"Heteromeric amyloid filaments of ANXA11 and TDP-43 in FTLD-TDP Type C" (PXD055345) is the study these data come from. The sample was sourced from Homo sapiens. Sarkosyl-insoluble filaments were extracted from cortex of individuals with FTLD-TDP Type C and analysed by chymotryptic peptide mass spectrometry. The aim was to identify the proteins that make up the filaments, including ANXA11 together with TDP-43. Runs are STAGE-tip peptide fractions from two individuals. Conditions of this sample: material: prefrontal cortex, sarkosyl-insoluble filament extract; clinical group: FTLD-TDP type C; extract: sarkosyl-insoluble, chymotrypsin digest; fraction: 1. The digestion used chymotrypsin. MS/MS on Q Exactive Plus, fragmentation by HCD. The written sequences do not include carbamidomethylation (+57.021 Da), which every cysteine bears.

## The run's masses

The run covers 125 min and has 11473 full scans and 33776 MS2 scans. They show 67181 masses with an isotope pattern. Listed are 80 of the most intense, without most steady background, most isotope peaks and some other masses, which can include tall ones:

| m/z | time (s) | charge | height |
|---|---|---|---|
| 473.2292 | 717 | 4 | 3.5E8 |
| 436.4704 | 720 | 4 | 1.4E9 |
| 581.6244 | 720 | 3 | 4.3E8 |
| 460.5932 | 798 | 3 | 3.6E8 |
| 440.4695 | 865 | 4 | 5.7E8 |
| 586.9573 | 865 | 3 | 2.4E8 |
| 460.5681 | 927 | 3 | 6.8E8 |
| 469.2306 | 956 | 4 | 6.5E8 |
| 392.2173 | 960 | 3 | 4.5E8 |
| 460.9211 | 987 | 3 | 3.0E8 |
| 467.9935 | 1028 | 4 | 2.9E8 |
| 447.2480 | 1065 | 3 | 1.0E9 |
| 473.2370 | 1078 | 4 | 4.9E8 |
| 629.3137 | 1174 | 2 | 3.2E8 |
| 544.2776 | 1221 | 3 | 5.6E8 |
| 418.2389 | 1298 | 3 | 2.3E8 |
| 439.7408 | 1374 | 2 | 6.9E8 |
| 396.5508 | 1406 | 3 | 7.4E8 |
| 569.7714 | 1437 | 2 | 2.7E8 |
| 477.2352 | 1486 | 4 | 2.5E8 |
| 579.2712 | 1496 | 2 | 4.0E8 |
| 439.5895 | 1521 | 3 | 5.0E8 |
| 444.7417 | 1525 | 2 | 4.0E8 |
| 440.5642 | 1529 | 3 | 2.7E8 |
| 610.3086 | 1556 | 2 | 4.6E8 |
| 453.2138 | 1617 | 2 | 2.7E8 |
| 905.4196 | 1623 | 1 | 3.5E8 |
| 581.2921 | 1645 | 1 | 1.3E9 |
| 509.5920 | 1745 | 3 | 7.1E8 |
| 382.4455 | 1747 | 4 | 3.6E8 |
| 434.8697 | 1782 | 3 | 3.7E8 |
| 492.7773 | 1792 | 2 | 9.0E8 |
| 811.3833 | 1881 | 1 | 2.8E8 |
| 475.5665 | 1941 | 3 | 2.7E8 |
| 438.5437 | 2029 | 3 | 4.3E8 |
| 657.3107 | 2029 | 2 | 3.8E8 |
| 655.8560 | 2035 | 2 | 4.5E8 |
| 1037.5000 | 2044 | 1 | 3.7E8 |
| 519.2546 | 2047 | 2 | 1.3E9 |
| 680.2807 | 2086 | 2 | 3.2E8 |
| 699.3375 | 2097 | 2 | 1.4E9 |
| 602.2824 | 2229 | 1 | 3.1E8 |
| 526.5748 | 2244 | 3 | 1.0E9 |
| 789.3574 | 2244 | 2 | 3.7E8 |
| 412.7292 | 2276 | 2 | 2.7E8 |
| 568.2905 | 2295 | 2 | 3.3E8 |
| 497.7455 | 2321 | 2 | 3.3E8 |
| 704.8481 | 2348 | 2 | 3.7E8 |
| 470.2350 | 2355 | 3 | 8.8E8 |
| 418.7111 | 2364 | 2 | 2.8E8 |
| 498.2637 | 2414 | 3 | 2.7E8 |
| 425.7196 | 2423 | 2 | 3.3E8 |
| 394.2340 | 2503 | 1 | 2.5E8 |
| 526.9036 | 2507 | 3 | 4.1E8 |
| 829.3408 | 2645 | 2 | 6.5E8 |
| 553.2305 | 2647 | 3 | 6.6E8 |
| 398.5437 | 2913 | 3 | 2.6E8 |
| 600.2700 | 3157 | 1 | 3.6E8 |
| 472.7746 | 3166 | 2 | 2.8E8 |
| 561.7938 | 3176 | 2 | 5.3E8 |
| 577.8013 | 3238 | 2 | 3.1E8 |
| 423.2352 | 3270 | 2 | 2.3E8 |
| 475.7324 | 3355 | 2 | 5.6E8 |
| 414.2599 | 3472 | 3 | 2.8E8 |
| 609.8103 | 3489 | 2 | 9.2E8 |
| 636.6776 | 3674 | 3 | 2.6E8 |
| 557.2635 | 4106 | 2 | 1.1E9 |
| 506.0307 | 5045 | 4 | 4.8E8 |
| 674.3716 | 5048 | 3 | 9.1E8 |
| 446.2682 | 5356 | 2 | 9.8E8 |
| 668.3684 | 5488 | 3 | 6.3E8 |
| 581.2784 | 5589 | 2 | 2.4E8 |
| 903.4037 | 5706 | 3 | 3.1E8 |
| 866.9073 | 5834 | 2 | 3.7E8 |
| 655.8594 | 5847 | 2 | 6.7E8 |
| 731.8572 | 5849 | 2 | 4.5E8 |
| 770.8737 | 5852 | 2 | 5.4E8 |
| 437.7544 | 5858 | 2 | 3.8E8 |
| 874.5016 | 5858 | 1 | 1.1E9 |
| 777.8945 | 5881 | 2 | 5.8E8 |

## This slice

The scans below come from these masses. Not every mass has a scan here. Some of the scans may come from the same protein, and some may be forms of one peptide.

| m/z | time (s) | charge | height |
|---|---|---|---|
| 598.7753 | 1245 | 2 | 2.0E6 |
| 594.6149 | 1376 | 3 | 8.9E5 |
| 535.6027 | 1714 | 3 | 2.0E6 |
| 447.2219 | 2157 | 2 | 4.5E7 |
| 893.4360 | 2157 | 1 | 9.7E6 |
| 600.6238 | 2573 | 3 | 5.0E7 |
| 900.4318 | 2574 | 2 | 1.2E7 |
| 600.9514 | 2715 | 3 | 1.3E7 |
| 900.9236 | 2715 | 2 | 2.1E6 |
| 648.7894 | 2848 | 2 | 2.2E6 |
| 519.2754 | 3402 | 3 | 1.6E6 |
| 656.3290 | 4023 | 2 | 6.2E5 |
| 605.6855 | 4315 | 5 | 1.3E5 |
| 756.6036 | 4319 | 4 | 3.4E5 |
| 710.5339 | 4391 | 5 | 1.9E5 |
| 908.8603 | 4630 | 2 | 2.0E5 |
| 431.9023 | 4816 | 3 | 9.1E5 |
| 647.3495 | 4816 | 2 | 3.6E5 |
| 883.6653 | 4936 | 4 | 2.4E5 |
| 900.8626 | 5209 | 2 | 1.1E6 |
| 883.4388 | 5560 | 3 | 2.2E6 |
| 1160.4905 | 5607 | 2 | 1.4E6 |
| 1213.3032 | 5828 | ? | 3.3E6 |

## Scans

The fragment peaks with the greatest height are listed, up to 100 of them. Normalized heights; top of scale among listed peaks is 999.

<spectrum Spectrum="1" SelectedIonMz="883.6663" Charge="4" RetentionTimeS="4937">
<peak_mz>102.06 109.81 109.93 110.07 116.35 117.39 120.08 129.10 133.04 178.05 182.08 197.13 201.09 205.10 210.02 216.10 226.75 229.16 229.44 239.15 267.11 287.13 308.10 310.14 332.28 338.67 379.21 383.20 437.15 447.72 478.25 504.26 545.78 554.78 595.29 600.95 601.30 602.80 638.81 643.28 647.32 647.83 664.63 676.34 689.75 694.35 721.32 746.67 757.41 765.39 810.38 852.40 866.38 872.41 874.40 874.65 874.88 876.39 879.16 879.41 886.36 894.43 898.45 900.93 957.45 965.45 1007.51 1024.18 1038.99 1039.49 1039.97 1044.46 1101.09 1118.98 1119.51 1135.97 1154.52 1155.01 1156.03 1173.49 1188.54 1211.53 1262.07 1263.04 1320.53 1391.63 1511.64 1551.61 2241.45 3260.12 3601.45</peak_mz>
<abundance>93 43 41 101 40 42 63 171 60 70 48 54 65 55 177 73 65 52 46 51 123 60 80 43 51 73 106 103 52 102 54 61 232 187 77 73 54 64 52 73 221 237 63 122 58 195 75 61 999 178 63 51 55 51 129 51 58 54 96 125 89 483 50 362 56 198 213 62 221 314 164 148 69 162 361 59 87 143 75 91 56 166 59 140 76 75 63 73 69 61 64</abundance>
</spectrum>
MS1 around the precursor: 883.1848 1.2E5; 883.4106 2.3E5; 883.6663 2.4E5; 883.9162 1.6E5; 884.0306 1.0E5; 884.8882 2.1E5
Peak identities:
mz,ion
182.08,y1
504.26,y4
757.41,y6
379.21,y6++
852.40,y14++
900.93,y15++
600.95,y15+++
965.45,y16++
1038.99,y17++
1154.52,y19++
1211.53,y20++
1262.07,y21++
879.41,y22+++
267.11,b2
595.29,b5
694.35,b6
765.39,b7
383.20,b7++
894.43,b8
447.72,b8++
1007.51,b9
554.78,b10++
647.32,b12++
957.45,b25+++
676.34,b6-H2O
338.67,b6-H2O++
545.78,b10-H2O++
602.80,b11-H2O++
638.81,b12-NH3++
201.09,int(AE)
216.10,int(TN)
287.13,int(TNA)
308.10,int(CF)
437.15,int(CFE)
102.06,Imm-E
110.07,Imm-H
120.08,Imm-F
133.04,Imm-C(cam)
647.83,b12++ M+1
1039.49,y17++ M+1
Matches:
#1 HEQLSVAEITNACFEPANQMVKCDPRHGKY at M+2	99%

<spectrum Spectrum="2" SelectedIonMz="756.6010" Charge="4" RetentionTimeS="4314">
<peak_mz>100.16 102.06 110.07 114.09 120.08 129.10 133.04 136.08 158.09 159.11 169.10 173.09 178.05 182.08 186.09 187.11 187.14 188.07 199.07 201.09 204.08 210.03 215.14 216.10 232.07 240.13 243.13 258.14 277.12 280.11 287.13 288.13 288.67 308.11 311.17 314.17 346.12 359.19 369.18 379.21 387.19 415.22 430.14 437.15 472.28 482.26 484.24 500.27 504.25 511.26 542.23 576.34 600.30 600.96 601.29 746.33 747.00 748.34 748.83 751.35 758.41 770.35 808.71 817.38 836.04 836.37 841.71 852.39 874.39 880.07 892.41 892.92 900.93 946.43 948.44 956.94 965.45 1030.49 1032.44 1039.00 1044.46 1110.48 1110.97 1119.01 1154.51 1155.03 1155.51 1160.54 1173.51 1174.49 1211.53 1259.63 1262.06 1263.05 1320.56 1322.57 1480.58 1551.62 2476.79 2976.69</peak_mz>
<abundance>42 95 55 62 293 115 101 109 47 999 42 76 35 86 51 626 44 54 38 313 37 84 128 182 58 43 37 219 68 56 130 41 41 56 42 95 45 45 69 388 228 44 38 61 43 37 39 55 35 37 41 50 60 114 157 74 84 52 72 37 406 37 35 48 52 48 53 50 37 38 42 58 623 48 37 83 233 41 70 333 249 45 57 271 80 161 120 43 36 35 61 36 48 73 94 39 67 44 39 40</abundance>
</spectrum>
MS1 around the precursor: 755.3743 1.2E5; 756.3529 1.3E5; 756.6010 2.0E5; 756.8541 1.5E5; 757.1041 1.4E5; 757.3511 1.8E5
Peak identities:
mz,ion
182.08,y1
504.25,y4
379.21,y6++
1160.54,y9
1259.63,y10
852.39,y14++
900.93,y15++
600.96,y15+++
965.45,y16++
1039.00,y17++
1119.01,y18++
746.33,y18+++
1154.51,y19++
1211.53,y20++
1262.06,y21++
841.71,y21+++
187.11,b2
258.14,b3
387.19,b4
500.27,b5
946.43,b9
751.35,y12-NH3++
892.41,y15-NH3++
956.94,y16-NH3++
1030.49,y17-NH3++
1110.48,y18-NH3++
169.10,b2-H2O
240.13,b3-H2O
369.18,b4-H2O
482.26,b5-H2O
1173.51,b21-NH3++
159.11,a2
359.19,a4
472.28,a5
158.09,int(NA-CO)
173.09,int(AE-CO)
186.09,int(NA)
187.14,int(IT-CO)
201.09,int(AE)
204.08,int(AC-CO)
215.14,int(IT)
216.10,int(TN)
232.07,int(AC)
243.13,int(EI)
277.12,int(FE)
280.11,int(CF-CO)
287.13,int(TNA)
308.11,int(CF)
314.17,int(AEI)
415.22,int(AEIT)
437.15,int(CFE)
576.34,int(PRHGK)
102.06,Imm-E
110.07,Imm-H
120.08,Imm-F
133.04,Imm-C(cam)
136.08,Imm-Y
601.29,y15+++ M+1
892.92,y15-NH3++ M+1
Matches:
#1 SVAEITNACFEPANQMVKCDPRHGKY at M+1	80%
#2 SVAEITN[Deamidated]ACFEPANQMVKCDPRHGKY	10%
Deamidation and a 13C precursor both add about 1 Da.

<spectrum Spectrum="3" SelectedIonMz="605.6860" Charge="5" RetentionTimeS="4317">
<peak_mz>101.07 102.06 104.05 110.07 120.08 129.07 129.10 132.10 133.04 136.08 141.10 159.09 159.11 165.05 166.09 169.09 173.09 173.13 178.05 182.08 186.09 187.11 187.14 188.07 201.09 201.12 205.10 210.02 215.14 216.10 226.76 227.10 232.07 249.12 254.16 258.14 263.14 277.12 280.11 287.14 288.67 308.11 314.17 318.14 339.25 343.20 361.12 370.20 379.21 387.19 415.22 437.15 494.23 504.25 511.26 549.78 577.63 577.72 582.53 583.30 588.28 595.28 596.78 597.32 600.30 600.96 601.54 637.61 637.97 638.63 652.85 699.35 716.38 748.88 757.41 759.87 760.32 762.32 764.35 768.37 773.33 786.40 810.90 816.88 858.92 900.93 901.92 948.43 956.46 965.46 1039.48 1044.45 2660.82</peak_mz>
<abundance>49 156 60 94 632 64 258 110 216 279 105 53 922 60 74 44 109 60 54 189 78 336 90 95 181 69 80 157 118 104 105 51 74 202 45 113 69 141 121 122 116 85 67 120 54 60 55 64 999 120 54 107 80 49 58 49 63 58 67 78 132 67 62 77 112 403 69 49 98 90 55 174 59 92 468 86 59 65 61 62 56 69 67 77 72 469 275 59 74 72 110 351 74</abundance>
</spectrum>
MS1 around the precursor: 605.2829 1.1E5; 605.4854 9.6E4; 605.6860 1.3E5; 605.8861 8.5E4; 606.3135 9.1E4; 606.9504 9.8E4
Peak identities:
mz,ion
182.08,y1
757.41,y6
379.21,y6++
759.87,y12++
900.93,y15++
600.96,y15+++
965.46,y16++
187.11,b2
258.14,b3
387.19,b4
786.40,b8
956.46,y16-H2O++
159.11,a2
173.09,int(AE-CO)
186.09,int(NA)
187.14,int(IT-CO)
201.09,int(AE)
215.14,int(IT)
216.10,int(TN)
227.10,int(EP)
232.07,int(AC)
249.12,int(FE-CO)
254.16,int(PR)
277.12,int(FE)
280.11,int(CF-CO)
287.14,int(TNA)
308.11,int(CF)
314.17,int(AEI)
415.22,int(AEIT)
437.15,int(CFE)
101.07,Imm-Q
102.06,Imm-E
104.05,Imm-M
110.07,Imm-H
120.08,Imm-F
133.04,Imm-C(cam)
136.08,Imm-Y
Matches:
#1 SVAEITNACFEPANQMVKCDPRHGKY at M+2	90%

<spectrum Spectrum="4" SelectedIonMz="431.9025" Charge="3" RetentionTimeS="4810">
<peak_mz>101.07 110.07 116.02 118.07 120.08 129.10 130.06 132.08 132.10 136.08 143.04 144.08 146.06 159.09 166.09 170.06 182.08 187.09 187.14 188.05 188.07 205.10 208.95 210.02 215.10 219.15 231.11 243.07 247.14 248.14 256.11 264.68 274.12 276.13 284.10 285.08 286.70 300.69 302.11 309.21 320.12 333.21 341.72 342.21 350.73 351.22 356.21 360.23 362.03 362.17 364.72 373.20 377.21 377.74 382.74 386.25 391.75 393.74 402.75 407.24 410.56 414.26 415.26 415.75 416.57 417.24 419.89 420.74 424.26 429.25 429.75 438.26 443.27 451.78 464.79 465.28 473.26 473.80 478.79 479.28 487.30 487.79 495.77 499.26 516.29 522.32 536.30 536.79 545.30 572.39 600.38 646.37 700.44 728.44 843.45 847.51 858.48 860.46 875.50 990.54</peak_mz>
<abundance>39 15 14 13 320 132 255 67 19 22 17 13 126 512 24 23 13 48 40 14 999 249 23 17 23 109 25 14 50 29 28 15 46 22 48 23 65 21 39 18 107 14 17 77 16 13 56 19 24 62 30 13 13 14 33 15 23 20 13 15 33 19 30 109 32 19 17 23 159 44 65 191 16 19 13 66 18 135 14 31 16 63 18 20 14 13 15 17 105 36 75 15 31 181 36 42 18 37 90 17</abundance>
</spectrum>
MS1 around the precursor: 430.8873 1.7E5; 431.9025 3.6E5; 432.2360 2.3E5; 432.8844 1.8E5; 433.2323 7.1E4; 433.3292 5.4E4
Peak identities:
mz,ion
205.10,y1
320.12,y2
386.25,b3
487.30,b4
600.38,b5
300.69,b5++
728.44,b6
364.72,b6++
875.50,b7
438.26,b7++
487.79,b8++
545.30,b9++
187.09,y1-H2O
302.11,y2-H2O
356.21,b6-NH3++
858.48,b7-NH3
429.25,b7-H2O++
429.75,b7-NH3++
478.79,b8-H2O++
479.28,b8-NH3++
536.30,b9-H2O++
536.79,b9-NH3++
572.39,a5
700.44,a6
362.17,int(FVD)
101.07,Imm-Q
120.08,Imm-F
159.09,Imm-W
Matches:
#1 TKRTIQFVDW	99%

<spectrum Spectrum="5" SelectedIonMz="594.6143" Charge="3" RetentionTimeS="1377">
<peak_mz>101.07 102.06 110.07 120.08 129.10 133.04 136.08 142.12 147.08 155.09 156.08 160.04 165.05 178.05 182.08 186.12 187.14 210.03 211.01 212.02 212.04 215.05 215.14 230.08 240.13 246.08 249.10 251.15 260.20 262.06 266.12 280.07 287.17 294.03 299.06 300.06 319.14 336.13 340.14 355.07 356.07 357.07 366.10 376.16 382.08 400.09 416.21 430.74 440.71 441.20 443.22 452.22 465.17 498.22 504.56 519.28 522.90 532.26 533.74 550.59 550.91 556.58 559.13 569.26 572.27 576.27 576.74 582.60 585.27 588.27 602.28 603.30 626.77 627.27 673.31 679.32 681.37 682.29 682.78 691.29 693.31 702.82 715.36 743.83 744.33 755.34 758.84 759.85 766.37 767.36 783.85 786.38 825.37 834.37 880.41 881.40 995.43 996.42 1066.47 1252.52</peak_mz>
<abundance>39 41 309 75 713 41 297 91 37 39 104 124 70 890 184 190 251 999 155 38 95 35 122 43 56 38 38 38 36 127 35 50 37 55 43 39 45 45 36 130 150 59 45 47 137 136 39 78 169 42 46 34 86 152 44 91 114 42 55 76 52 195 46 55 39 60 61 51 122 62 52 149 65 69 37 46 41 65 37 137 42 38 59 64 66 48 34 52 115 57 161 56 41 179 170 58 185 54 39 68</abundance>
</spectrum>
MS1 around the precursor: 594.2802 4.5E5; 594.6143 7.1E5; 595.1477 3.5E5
Peak identities:
mz,ion
182.08,y1
319.14,y2
376.16,y3
532.26,y4
603.30,y5
766.37,y6
880.41,y7
440.71,y7++
995.43,y8
498.22,y8++
1066.47,y9
533.74,y9++
569.26,y10++
1252.52,y11
626.77,y11++
691.29,y12++
755.34,y13++
783.85,y14++
522.90,y14+++
834.37,y15++
556.58,y15+++
215.14,b2
715.36,b7
682.29,y12-H2O++
682.78,y12-NH3++
825.37,y15-H2O++
187.14,a2
588.27,parent-H2O+++
287.17,int(TGK)
416.21,int(TGKE)
102.06,Imm-E
110.07,Imm-H
136.08,Imm-Y
627.27,y11++ M+1
Matches:
#1 ITGKEDAAN[Deamidated]NYARGHY at M+1	85%

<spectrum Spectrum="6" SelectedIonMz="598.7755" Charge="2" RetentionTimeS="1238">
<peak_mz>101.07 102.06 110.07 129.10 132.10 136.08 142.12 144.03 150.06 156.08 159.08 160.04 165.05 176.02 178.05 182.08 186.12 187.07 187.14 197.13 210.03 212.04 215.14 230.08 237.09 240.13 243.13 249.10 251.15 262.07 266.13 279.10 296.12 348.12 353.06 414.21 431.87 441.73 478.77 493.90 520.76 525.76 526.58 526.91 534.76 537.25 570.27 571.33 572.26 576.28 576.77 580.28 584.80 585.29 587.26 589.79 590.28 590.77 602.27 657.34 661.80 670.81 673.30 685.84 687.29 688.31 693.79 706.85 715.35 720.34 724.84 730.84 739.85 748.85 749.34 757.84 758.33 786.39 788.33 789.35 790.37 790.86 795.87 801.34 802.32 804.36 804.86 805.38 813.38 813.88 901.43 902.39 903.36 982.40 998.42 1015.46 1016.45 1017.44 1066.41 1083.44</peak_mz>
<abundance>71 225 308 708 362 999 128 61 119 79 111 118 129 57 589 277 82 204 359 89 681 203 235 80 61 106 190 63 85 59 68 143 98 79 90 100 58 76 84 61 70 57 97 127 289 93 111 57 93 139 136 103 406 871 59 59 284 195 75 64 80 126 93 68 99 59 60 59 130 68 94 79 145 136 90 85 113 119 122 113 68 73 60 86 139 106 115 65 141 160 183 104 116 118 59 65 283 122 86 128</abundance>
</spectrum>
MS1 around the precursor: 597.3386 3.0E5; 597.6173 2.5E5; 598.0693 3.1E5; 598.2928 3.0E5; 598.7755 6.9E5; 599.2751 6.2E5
Peak identities:
mz,ion
182.08,y1
296.12,y2
982.40,y9
1083.44,y10
215.14,b2
715.35,b7
786.39,b8
901.43,b9
1015.46,b10
279.10,y2-NH3
1066.41,y10-NH3
197.13,b2-H2O
998.42,b10-NH3
187.14,a2
102.06,Imm-E
136.08,Imm-Y
Matches:
#1 ITGKEDAAN[Deamidated]NY	65%
#2 ITGKEDAANN[Deamidated]Y	20%
These differ only in where the modification sits.

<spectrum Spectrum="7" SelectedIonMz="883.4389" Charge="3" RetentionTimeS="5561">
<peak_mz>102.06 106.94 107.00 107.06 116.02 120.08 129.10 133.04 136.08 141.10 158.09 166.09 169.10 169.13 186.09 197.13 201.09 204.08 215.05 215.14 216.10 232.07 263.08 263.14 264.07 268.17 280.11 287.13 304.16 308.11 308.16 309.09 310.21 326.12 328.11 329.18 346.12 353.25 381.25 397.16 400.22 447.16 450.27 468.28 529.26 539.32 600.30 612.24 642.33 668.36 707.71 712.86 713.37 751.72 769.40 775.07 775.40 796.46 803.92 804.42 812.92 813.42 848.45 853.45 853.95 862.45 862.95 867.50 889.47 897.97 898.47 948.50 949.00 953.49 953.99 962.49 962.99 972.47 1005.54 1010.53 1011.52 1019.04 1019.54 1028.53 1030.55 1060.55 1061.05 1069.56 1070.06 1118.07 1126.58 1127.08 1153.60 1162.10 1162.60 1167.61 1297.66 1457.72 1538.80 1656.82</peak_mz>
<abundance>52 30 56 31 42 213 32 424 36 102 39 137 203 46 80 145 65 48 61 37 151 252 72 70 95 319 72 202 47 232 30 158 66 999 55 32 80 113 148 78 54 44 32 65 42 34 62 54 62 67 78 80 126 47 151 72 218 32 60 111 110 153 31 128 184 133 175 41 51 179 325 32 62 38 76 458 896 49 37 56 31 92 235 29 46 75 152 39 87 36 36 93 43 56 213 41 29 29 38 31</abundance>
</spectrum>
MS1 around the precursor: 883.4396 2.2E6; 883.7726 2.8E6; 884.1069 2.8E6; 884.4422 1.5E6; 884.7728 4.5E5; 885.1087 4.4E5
Peak identities:
mz,ion
166.09,y1
326.12,y2
397.16,y3
612.24,y5
169.10,b2
268.17,b3
381.25,b4
468.28,b5
539.32,b6
668.36,b7
796.46,b8
867.50,b9
1030.55,b10
1167.61,b11
712.86,b13++
769.40,b14++
812.92,b15++
862.45,b16++
897.97,b17++
962.49,b18++
1019.04,b19++
1069.56,b20++
1126.58,b21++
1162.10,b22++
308.11,y2-H2O
450.27,b5-H2O
803.92,b15-H2O++
853.45,b16-H2O++
853.95,b16-NH3++
889.47,b17-NH3++
953.49,b18-H2O++
953.99,b18-NH3++
1010.53,b19-NH3++
1060.55,b20-H2O++
1061.05,b20-NH3++
1118.07,b21-NH3++
141.10,a2
353.25,a4
158.09,int(NA-CO)
169.13,int(PV-CO)
186.09,int(NA)
197.13,int(PV)
201.09,int(AE)
204.08,int(AC-CO)
215.14,int(IT)
216.10,int(TN)
232.07,int(AC)
287.13,int(TNA)
310.21,int(PVI)
329.18,int(AEK)
346.12,int(NAC)
400.22,int(AEKA)
447.16,int(TNAC)
102.06,Imm-E
120.08,Imm-F
133.04,Imm-C(cam)
136.08,Imm-Y
713.37,b13++ M+1
804.42,b15-H2O++ M+1
813.42,b15++ M+1
862.95,b16++ M+1
898.47,b17++ M+1
962.99,b18++ M+1
1070.06,b20++ M+1
1127.08,b21++ M+1
Matches:
#1 APVISAEKAYHEQLSVAEITNACF	99%

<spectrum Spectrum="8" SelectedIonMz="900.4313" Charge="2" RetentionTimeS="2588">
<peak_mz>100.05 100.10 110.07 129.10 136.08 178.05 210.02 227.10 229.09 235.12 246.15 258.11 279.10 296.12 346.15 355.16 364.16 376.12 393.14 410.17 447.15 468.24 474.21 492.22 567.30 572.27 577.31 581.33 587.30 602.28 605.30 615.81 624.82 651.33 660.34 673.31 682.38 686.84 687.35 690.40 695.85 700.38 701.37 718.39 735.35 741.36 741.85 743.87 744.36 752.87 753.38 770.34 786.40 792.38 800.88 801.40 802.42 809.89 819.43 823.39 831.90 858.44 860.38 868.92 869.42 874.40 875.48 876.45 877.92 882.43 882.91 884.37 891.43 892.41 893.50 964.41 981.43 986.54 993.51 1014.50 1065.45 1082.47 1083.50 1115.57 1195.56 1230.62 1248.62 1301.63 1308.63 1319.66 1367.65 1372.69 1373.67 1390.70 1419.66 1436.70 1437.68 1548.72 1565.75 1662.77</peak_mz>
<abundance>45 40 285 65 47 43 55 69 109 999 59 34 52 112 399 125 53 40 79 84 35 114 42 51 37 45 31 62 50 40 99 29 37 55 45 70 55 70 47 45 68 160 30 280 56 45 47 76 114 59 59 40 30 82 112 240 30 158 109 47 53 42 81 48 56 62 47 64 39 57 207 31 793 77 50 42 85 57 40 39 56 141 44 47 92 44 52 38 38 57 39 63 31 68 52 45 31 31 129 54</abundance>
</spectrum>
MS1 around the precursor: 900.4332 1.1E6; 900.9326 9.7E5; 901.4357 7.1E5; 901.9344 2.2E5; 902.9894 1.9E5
Peak identities:
mz,ion
296.12,y2
410.17,y3
981.43,y9
1082.47,y10
1195.56,y11
1308.63,y12
1436.70,y13
1565.75,y14
831.90,y15++
235.12,b2
364.16,b3
492.22,b4
605.30,b5
718.39,b6
819.43,b7
876.45,b8
567.30,b10++
1248.62,b11
624.82,b11++
1319.66,b12
660.34,b12++
1390.70,b13
695.85,b13++
752.87,b14++
809.89,b15++
279.10,y2-NH3
393.14,y3-NH3
964.41,y9-NH3
1065.45,y10-NH3
1548.72,y14-NH3
823.39,y15-NH3++
346.15,b3-H2O
474.21,b4-H2O
587.30,b5-H2O
700.38,b6-H2O
858.44,b8-H2O
986.54,b9-H2O
615.81,b11-H2O++
651.33,b12-H2O++
1372.69,b13-H2O
1373.67,b13-NH3
686.84,b13-H2O++
743.87,b14-H2O++
744.36,b14-NH3++
800.88,b15-H2O++
577.31,a5
891.43,parent-H2O++
227.10,int(PE)
229.09,int(NN)
258.11,int(EQ)
355.16,int(PEQ)
468.24,int(PEQL)
581.33,int(PEQLI)
682.38,int(PEQLIT)
110.07,Imm-H
136.08,Imm-Y
753.38,b14++ M+1
Matches:
#1 HPEQLITGKEDAANNY	99%

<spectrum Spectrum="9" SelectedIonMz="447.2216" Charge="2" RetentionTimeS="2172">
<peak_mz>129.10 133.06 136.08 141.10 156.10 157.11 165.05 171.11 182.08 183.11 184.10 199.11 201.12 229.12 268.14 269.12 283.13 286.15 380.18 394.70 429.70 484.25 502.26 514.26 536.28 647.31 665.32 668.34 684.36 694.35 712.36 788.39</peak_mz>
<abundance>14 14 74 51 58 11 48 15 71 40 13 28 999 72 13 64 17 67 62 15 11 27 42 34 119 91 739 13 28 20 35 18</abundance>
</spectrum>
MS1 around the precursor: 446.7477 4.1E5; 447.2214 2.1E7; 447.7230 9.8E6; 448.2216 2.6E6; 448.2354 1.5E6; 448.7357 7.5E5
Peak identities:
mz,ion
182.08,y1
283.13,y2
380.18,y3
536.28,y4
665.32,y5
229.12,b2
514.26,b4
712.36,b6
647.31,y5-H2O
694.35,b6-H2O
201.12,a2
684.36,a6
171.11,int(PT-CO)
199.11,int(PT)
268.14,int(ER-H2O)
286.15,int(ER)
484.25,int(ERPT)
136.08,Imm-Y
Matches:
#1 DIERPTY	99%

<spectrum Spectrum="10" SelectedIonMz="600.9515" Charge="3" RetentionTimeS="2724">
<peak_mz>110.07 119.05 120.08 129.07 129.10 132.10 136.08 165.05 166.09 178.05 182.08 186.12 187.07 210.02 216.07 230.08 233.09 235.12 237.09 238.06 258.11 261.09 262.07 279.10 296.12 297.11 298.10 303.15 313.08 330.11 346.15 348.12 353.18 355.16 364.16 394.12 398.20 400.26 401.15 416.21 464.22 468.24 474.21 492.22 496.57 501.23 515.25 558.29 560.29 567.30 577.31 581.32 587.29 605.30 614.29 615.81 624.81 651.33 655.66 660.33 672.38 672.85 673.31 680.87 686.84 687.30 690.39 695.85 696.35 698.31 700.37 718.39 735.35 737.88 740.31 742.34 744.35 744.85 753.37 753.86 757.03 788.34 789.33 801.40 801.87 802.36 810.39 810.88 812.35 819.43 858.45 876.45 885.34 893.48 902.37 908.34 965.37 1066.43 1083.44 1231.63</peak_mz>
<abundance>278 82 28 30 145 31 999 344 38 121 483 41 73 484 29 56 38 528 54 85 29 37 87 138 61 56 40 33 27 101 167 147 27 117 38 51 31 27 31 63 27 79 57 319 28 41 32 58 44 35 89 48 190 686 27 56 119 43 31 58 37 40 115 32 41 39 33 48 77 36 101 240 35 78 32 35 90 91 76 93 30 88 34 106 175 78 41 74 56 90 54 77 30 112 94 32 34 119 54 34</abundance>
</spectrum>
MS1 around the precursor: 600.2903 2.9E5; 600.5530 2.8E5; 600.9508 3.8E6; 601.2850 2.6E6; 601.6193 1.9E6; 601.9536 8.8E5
Against scan 8, this peptide measures about 0.98 Da heavier. The peaks in common include scan 8's b6, b7, b8, b10++, b11++, b12++, b13++ and y2. Moved by the same mass, divided by the ion's charge: scan 8's b14++ to 753.37, b15++ to 810.39.
Peak identities:
mz,ion
182.08,y1
296.12,y2
235.12,b2
364.16,b3
492.22,b4
605.30,b5
303.15,b5++
718.39,b6
819.43,b7
876.45,b8
567.30,b10++
624.81,b11++
660.33,b12++
695.85,b13++
753.37,b14++
810.39,b15++
279.10,y2-NH3
394.12,y3-NH3
965.37,y9-NH3
1066.43,y10-NH3
346.15,b3-H2O
474.21,b4-H2O
587.29,b5-H2O
700.37,b6-H2O
858.45,b8-H2O
558.29,b10-H2O++
615.81,b11-H2O++
651.33,b12-H2O++
686.84,b13-H2O++
744.35,b14-H2O++
744.85,b14-NH3++
801.87,b15-NH3++
464.22,a4
577.31,a5
690.39,a6
186.12,int(GK)
187.07,int(DA)
230.08,int(N[Deamidated]N)
258.11,int(EQ)
355.16,int(PEQ)
400.26,int(ITGK)
416.21,int(TGKE)
468.24,int(PEQL)
110.07,Imm-H
136.08,Imm-Y
696.35,b13++ M+1
753.86,b14++ M+1
Matches:
#1 HPEQLITGKEDAAN[Deamidated]NY	90%
#2 HPEQLITGKEDAANN[Deamidated]Y	5%
These differ only in where the modification sits.

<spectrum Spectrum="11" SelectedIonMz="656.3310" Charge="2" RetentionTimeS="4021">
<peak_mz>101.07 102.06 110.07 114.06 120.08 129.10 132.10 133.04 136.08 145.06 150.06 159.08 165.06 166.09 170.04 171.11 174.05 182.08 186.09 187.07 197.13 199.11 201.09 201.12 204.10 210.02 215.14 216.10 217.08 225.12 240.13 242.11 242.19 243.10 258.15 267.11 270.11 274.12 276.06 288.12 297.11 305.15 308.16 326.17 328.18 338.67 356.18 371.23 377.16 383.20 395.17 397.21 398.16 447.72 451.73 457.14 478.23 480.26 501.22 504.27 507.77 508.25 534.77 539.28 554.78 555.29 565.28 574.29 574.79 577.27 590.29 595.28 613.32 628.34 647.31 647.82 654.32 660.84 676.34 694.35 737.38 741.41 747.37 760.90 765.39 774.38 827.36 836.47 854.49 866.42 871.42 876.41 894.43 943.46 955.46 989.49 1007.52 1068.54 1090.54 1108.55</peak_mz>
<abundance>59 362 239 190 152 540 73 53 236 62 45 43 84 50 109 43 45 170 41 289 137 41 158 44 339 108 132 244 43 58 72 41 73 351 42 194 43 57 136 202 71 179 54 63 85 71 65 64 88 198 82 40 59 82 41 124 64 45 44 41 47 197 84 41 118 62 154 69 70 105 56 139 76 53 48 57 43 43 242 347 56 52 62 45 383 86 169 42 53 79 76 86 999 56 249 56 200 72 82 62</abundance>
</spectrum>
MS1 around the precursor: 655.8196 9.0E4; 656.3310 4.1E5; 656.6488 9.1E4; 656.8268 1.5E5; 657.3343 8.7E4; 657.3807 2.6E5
Peak identities:
mz,ion
204.10,y2
305.15,y3
267.11,b2
395.17,b3
508.25,b4
595.28,b5
694.35,b6
765.39,b7
383.20,b7++
894.43,b8
447.72,b8++
1007.52,b9
1108.55,b10
554.78,b10++
186.09,y2-H2O
187.07,y2-NH3
288.12,y3-NH3
377.16,b3-H2O
577.27,b5-H2O
676.34,b6-H2O
338.67,b6-H2O++
747.37,b7-H2O
876.41,b8-H2O
989.49,b9-H2O
1090.54,b10-H2O
480.26,a4
647.82,parent-NH3++
171.11,int(VA)
197.13,int(IT-H2O)
201.09,int(AE)
201.12,int(LS)
215.14,int(IT)
216.10,int(TN)
240.13,int(SVA-H2O)
258.15,int(SVA)
371.23,int(LSVA)
101.07,Imm-Q
102.06,Imm-E
110.07,Imm-H
Matches:
#1 HEQLSVAEITNA	99%

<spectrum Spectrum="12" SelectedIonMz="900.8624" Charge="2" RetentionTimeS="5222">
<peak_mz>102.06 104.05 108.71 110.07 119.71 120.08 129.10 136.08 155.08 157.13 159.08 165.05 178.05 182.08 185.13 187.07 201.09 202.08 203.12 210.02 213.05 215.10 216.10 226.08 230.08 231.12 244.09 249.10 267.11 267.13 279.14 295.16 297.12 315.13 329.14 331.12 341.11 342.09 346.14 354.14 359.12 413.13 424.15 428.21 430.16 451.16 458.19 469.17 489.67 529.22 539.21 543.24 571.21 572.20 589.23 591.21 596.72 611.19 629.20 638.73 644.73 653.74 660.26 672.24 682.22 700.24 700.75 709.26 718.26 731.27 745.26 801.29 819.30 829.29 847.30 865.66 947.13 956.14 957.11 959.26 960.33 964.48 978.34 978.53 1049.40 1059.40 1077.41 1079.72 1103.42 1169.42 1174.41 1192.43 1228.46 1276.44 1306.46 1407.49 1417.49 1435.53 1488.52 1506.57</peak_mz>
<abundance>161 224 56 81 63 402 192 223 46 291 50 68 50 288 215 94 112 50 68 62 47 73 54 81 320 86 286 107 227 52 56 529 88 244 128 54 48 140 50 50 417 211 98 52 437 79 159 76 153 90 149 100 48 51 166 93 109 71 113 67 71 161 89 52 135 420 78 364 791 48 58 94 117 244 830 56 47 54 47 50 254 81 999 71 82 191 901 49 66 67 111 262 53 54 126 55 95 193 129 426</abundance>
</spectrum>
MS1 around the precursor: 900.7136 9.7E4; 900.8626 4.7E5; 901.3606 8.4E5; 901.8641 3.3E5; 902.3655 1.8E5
Peak identities:
mz,ion
182.08,y1
295.16,y2
267.11,b2
354.14,b3
469.17,b4
629.20,b5
700.24,b6
847.30,b7
424.15,b7++
978.34,b8
489.67,b8++
1077.41,b9
539.21,b9++
1192.43,b10
596.72,b10++
1306.46,b11
653.74,b11++
1435.53,b12
718.26,b12++
1506.57,b13
249.10,b2-H2O
451.16,b4-H2O
611.19,b5-H2O
682.22,b6-H2O
829.29,b7-H2O
960.33,b8-H2O
1059.40,b9-H2O
1174.41,b10-H2O
644.73,b11-H2O++
709.26,b12-H2O++
745.26,b13-NH3++
102.06,a1
672.24,a6
157.13,int(AI-CO)
185.13,int(AI)
201.09,int(EA)
202.08,int(DN-CO)
203.12,int(MV-CO)
215.10,int(VD)
216.10,int(NE-CO)
226.08,int(NE-H2O)
230.08,int(DN)
231.12,int(MV)
244.09,int(NE)
297.12,int(NEA-H2O)
315.13,int(NEA)
329.14,int(VDN)
341.11,int(DNE-H2O)
346.14,int(MVD)
359.12,int(DNE)
428.21,int(NEAI)
430.16,int(DNEA)
458.19,int(VDNE)
104.05,Imm-M
110.07,Imm-H
120.08,Imm-F
136.08,Imm-Y
Matches:
#1 EHSDCAFMVDNEAIY	99%

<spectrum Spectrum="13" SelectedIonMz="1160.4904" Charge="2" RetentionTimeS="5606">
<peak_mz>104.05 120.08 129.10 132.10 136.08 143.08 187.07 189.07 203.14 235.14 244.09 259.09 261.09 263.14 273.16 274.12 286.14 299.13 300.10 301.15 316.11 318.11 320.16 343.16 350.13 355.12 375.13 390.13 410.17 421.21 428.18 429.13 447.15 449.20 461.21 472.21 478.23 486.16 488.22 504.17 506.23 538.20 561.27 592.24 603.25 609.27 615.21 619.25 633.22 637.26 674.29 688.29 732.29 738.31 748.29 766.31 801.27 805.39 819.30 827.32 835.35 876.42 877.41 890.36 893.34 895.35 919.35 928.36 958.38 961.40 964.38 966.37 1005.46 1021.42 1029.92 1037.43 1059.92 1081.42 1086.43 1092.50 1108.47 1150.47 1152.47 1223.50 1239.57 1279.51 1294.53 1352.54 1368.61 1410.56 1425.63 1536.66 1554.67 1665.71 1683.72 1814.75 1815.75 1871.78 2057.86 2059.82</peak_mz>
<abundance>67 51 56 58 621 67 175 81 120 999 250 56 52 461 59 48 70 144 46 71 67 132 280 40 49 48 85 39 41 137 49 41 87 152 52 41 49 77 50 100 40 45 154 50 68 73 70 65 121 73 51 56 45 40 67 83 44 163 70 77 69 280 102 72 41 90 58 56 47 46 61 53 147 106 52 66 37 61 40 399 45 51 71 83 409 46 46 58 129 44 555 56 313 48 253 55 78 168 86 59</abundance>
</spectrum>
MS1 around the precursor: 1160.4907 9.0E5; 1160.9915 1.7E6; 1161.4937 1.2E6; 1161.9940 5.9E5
Peak identities:
mz,ion
132.10,y1
203.14,y2
805.39,y7
876.42,y8
1005.46,y9
1092.50,y10
1239.57,y11
1368.61,y12
1425.63,y13
1554.67,y14
1683.72,y15
1814.75,y16
1871.78,y17
263.14,b2
320.16,b3
449.20,b4
506.23,b5
637.26,b6
766.31,b7
895.35,b8
1081.42,b10
958.38,b17++
1536.66,y14-H2O
1665.71,y15-H2O
488.22,b5-H2O
619.25,b6-H2O
748.29,b7-H2O
1086.43,b20-NH3++
235.14,a2
421.21,a4
478.23,a5
609.27,a6
738.31,a7
143.08,int(AA)
187.07,int(GE)
189.07,int(GM)
244.09,int(GEG)
259.09,int(EE)
261.09,int(ME)
274.12,int(MAA)
286.14,int(VGE)
300.10,int(EGM-H2O)
316.11,int(EEG)
318.11,int(EGM)
343.16,int(VGEG)
375.13,int(GEGM)
390.13,int(MEE)
447.15,int(EGME)
472.21,int(ARED)
104.05,Imm-M
120.08,Imm-F
136.08,Imm-Y
1815.75,y16 M+1
Matches:
#1 YVGEGMEEGEFSEAREDMAAL	99%

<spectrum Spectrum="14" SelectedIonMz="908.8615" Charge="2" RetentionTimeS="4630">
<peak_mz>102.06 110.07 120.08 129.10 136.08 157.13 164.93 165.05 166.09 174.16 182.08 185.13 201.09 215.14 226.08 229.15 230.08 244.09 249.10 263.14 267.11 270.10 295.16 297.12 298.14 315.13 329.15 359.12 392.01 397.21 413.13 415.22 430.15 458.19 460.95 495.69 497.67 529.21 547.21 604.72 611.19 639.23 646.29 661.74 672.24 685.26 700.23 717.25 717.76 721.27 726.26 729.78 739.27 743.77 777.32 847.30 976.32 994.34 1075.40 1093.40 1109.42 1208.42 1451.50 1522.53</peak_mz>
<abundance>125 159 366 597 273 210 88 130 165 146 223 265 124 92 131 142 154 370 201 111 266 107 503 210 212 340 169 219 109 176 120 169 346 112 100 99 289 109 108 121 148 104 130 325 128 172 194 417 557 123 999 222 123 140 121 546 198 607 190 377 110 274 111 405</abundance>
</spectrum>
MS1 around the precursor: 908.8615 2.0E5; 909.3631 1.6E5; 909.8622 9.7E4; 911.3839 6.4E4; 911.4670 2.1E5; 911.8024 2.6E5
Against scan 12, the neutral mass is about 16.00 Da heavier. Recurring here: that scan's b2, b6, b7, y1 and y2. Shifted by that mass, divided by the ion's charge: scan 12's b8 to 994.34, b8++ to 497.67, b9 to 1093.40, b9++ to 547.21, b10 to 1208.42.
Peak identities:
mz,ion
182.08,y1
295.16,y2
267.11,b2
700.23,b6
847.30,b7
994.34,b8
497.67,b8++
1093.40,b9
547.21,b9++
1208.42,b10
604.72,b10++
661.74,b11++
1451.50,b12
726.26,b12++
1522.53,b13
249.10,b2-H2O
611.19,b5-H2O
976.32,b8-H2O
1075.40,b9-H2O
717.25,b12-H2O++
717.76,b12-NH3++
102.06,a1
672.24,a6
157.13,int(AI-CO)
185.13,int(AI)
201.09,int(EA)
226.08,int(NE-H2O)
230.08,int(DN)
244.09,int(NE)
297.12,int(NEA-H2O)
315.13,int(NEA)
359.12,int(DNE)
430.15,int(DNEA)
110.07,Imm-H
120.08,Imm-F
136.08,Imm-Y
Matches:
#1 EHSDCAFM[Oxidation]VDNEAIY	99%

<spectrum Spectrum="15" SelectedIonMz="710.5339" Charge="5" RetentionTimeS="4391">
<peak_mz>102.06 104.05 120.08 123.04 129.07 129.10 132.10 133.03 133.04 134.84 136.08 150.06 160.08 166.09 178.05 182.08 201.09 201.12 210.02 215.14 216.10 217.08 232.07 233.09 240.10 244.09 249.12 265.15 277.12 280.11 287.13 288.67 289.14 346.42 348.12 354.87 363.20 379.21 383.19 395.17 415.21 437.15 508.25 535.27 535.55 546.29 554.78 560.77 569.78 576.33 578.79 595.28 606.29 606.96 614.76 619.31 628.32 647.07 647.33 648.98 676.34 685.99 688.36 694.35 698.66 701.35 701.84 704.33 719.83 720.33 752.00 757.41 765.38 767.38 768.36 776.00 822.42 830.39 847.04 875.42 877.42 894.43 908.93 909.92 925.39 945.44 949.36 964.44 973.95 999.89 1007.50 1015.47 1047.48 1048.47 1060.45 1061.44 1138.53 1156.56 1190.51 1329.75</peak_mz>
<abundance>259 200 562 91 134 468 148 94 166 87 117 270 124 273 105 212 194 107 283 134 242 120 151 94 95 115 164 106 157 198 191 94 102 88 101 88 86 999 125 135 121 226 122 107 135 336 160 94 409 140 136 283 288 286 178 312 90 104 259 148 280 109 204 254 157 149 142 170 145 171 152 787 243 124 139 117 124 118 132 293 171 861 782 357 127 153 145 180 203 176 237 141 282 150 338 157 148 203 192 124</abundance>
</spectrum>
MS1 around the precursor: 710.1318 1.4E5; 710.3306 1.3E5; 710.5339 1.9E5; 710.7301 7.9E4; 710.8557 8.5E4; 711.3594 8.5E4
Peak identities:
mz,ion
182.08,y1
757.41,y6
379.21,y6++
908.93,y15++
606.29,y15+++
847.04,y21+++
395.17,b3
508.25,b4
595.28,b5
694.35,b6
765.38,b7
383.19,b7++
894.43,b8
1007.50,b9
554.78,b10++
647.33,b12++
964.44,y16-H2O++
289.14,b5-H2O++
676.34,b6-H2O
287.13,int(TNA)
437.15,int(CFE)
102.06,Imm-E
104.05,Imm-M
120.08,Imm-F
133.04,Imm-C(cam)
136.08,Imm-Y
Matches:
#1 HEQLSVAEITNACFEPANQM[Oxidation]VKCDPRHGKY at M+3	85%

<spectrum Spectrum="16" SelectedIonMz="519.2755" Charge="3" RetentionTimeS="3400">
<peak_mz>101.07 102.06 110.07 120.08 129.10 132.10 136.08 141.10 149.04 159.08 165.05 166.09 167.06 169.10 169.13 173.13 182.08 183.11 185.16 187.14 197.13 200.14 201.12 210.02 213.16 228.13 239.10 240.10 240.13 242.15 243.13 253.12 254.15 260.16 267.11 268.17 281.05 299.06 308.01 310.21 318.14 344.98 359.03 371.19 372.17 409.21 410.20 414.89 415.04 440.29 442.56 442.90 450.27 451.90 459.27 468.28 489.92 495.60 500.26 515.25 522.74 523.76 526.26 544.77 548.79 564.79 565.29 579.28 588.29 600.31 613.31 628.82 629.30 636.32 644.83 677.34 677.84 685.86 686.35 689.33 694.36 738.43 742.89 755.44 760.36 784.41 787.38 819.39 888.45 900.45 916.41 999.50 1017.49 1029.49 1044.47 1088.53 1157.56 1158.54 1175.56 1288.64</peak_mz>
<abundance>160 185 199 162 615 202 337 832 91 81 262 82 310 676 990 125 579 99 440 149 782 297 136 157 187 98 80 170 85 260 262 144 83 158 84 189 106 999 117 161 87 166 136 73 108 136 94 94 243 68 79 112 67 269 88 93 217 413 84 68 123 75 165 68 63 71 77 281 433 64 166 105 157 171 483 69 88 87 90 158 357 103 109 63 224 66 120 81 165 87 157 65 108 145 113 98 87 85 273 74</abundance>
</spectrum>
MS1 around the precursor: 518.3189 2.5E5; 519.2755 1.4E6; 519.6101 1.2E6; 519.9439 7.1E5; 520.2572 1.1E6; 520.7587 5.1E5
Against scan 7, this peptide measures about 1092.49 Da lighter. Shared peaks include scan 7's b2, b3 and b5.
Peak identities:
mz,ion
132.10,y1
260.16,y2
526.26,y4
689.33,y5
760.36,y6
888.45,y7
1017.49,y8
1088.53,y9
544.77,y9++
1175.56,y10
588.29,y10++
1288.64,y11
644.83,y11++
694.36,y12++
742.89,y13++
495.60,y13+++
169.10,b2
268.17,b3
468.28,b5
242.15,y2-H2O
243.13,y2-NH3
371.19,y3-H2O
372.17,y6-NH3++
999.50,y8-H2O
1157.56,y10-H2O
1158.54,y10-NH3
579.28,y10-H2O++
636.32,y11-NH3++
685.86,y12-NH3++
450.27,b5-H2O
141.10,a2
310.21,int(PVI)
101.07,Imm-Q
102.06,Imm-E
110.07,Imm-H
136.08,Imm-Y
Matches:
#1 APVISAEKAYHEQL	99%

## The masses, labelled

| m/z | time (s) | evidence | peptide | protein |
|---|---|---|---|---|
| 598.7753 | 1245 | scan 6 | ITGKEDAAN[Deamidated]NY (site uncertain) | TUBA1A (or a close relative) |
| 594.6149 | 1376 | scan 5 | ITGKEDAAN[Deamidated]NYARGHY at M+1 | TUBA1A (or a close relative) |
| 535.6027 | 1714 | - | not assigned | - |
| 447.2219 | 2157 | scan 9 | DIERPTY | TUBA1A (or a close relative) |
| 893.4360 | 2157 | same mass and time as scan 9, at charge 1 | DIERPTY | TUBA1A (or a close relative) |
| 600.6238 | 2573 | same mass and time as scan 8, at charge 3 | HPEQLITGKEDAANNY | TUBA1A (or a close relative) |
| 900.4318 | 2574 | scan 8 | HPEQLITGKEDAANNY | TUBA1A (or a close relative) |
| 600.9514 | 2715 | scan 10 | HPEQLITGKEDAAN[Deamidated]NY (site uncertain) | TUBA1A (or a close relative) |
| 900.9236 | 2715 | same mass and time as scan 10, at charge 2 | HPEQLITGKEDAAN[Deamidated]NY (site uncertain) | TUBA1A (or a close relative) |
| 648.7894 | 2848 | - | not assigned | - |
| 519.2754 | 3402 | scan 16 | APVISAEKAYHEQL | TUBA1A (or a close relative) |
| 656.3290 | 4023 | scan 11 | HEQLSVAEITNA | TUBA1A (or a close relative) |
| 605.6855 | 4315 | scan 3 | SVAEITNACFEPANQMVKCDPRHGKY at M+2 | TUBA1A (or a close relative) |
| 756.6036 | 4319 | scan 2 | SVAEITNACFEPANQMVKCDPRHGKY at M+1 (uncertain) | TUBA1A (or a close relative) |
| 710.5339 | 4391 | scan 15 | HEQLSVAEITNACFEPANQM[Oxidation]VKCDPRHGKY at M+3 | TUBA1A (or a close relative) |
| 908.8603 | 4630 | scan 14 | EHSDCAFM[Oxidation]VDNEAIY | TUBA1A (or a close relative) |
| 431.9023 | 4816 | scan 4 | TKRTIQFVDW | TUBA1A (or a close relative) |
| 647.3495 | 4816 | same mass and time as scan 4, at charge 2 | TKRTIQFVDW | TUBA1A (or a close relative) |
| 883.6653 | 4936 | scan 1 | HEQLSVAEITNACFEPANQMVKCDPRHGKY at M+2 | TUBA1A (or a close relative) |
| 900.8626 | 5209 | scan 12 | EHSDCAFMVDNEAIY | TUBA1A (or a close relative) |
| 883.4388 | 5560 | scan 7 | APVISAEKAYHEQLSVAEITNACF | TUBA1A (or a close relative) |
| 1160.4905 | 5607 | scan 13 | YVGEGMEEGEFSEAREDMAAL | TUBA1A (or a close relative) |
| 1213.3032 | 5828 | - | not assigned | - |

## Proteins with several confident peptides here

- Scans 1, 2, 3, 4, 5, 6, 7, 8, 9, 10, 11, 12, 13, 14, 15 and 16: 12 peptides of Tubulin alpha-1A chain (TUBA1A, Q71U36). These scans cover residues 88-108, 196-210, 218-224, 273-312, 337-346 and 408-428 of its 451 residues. Each could also come from a close relative.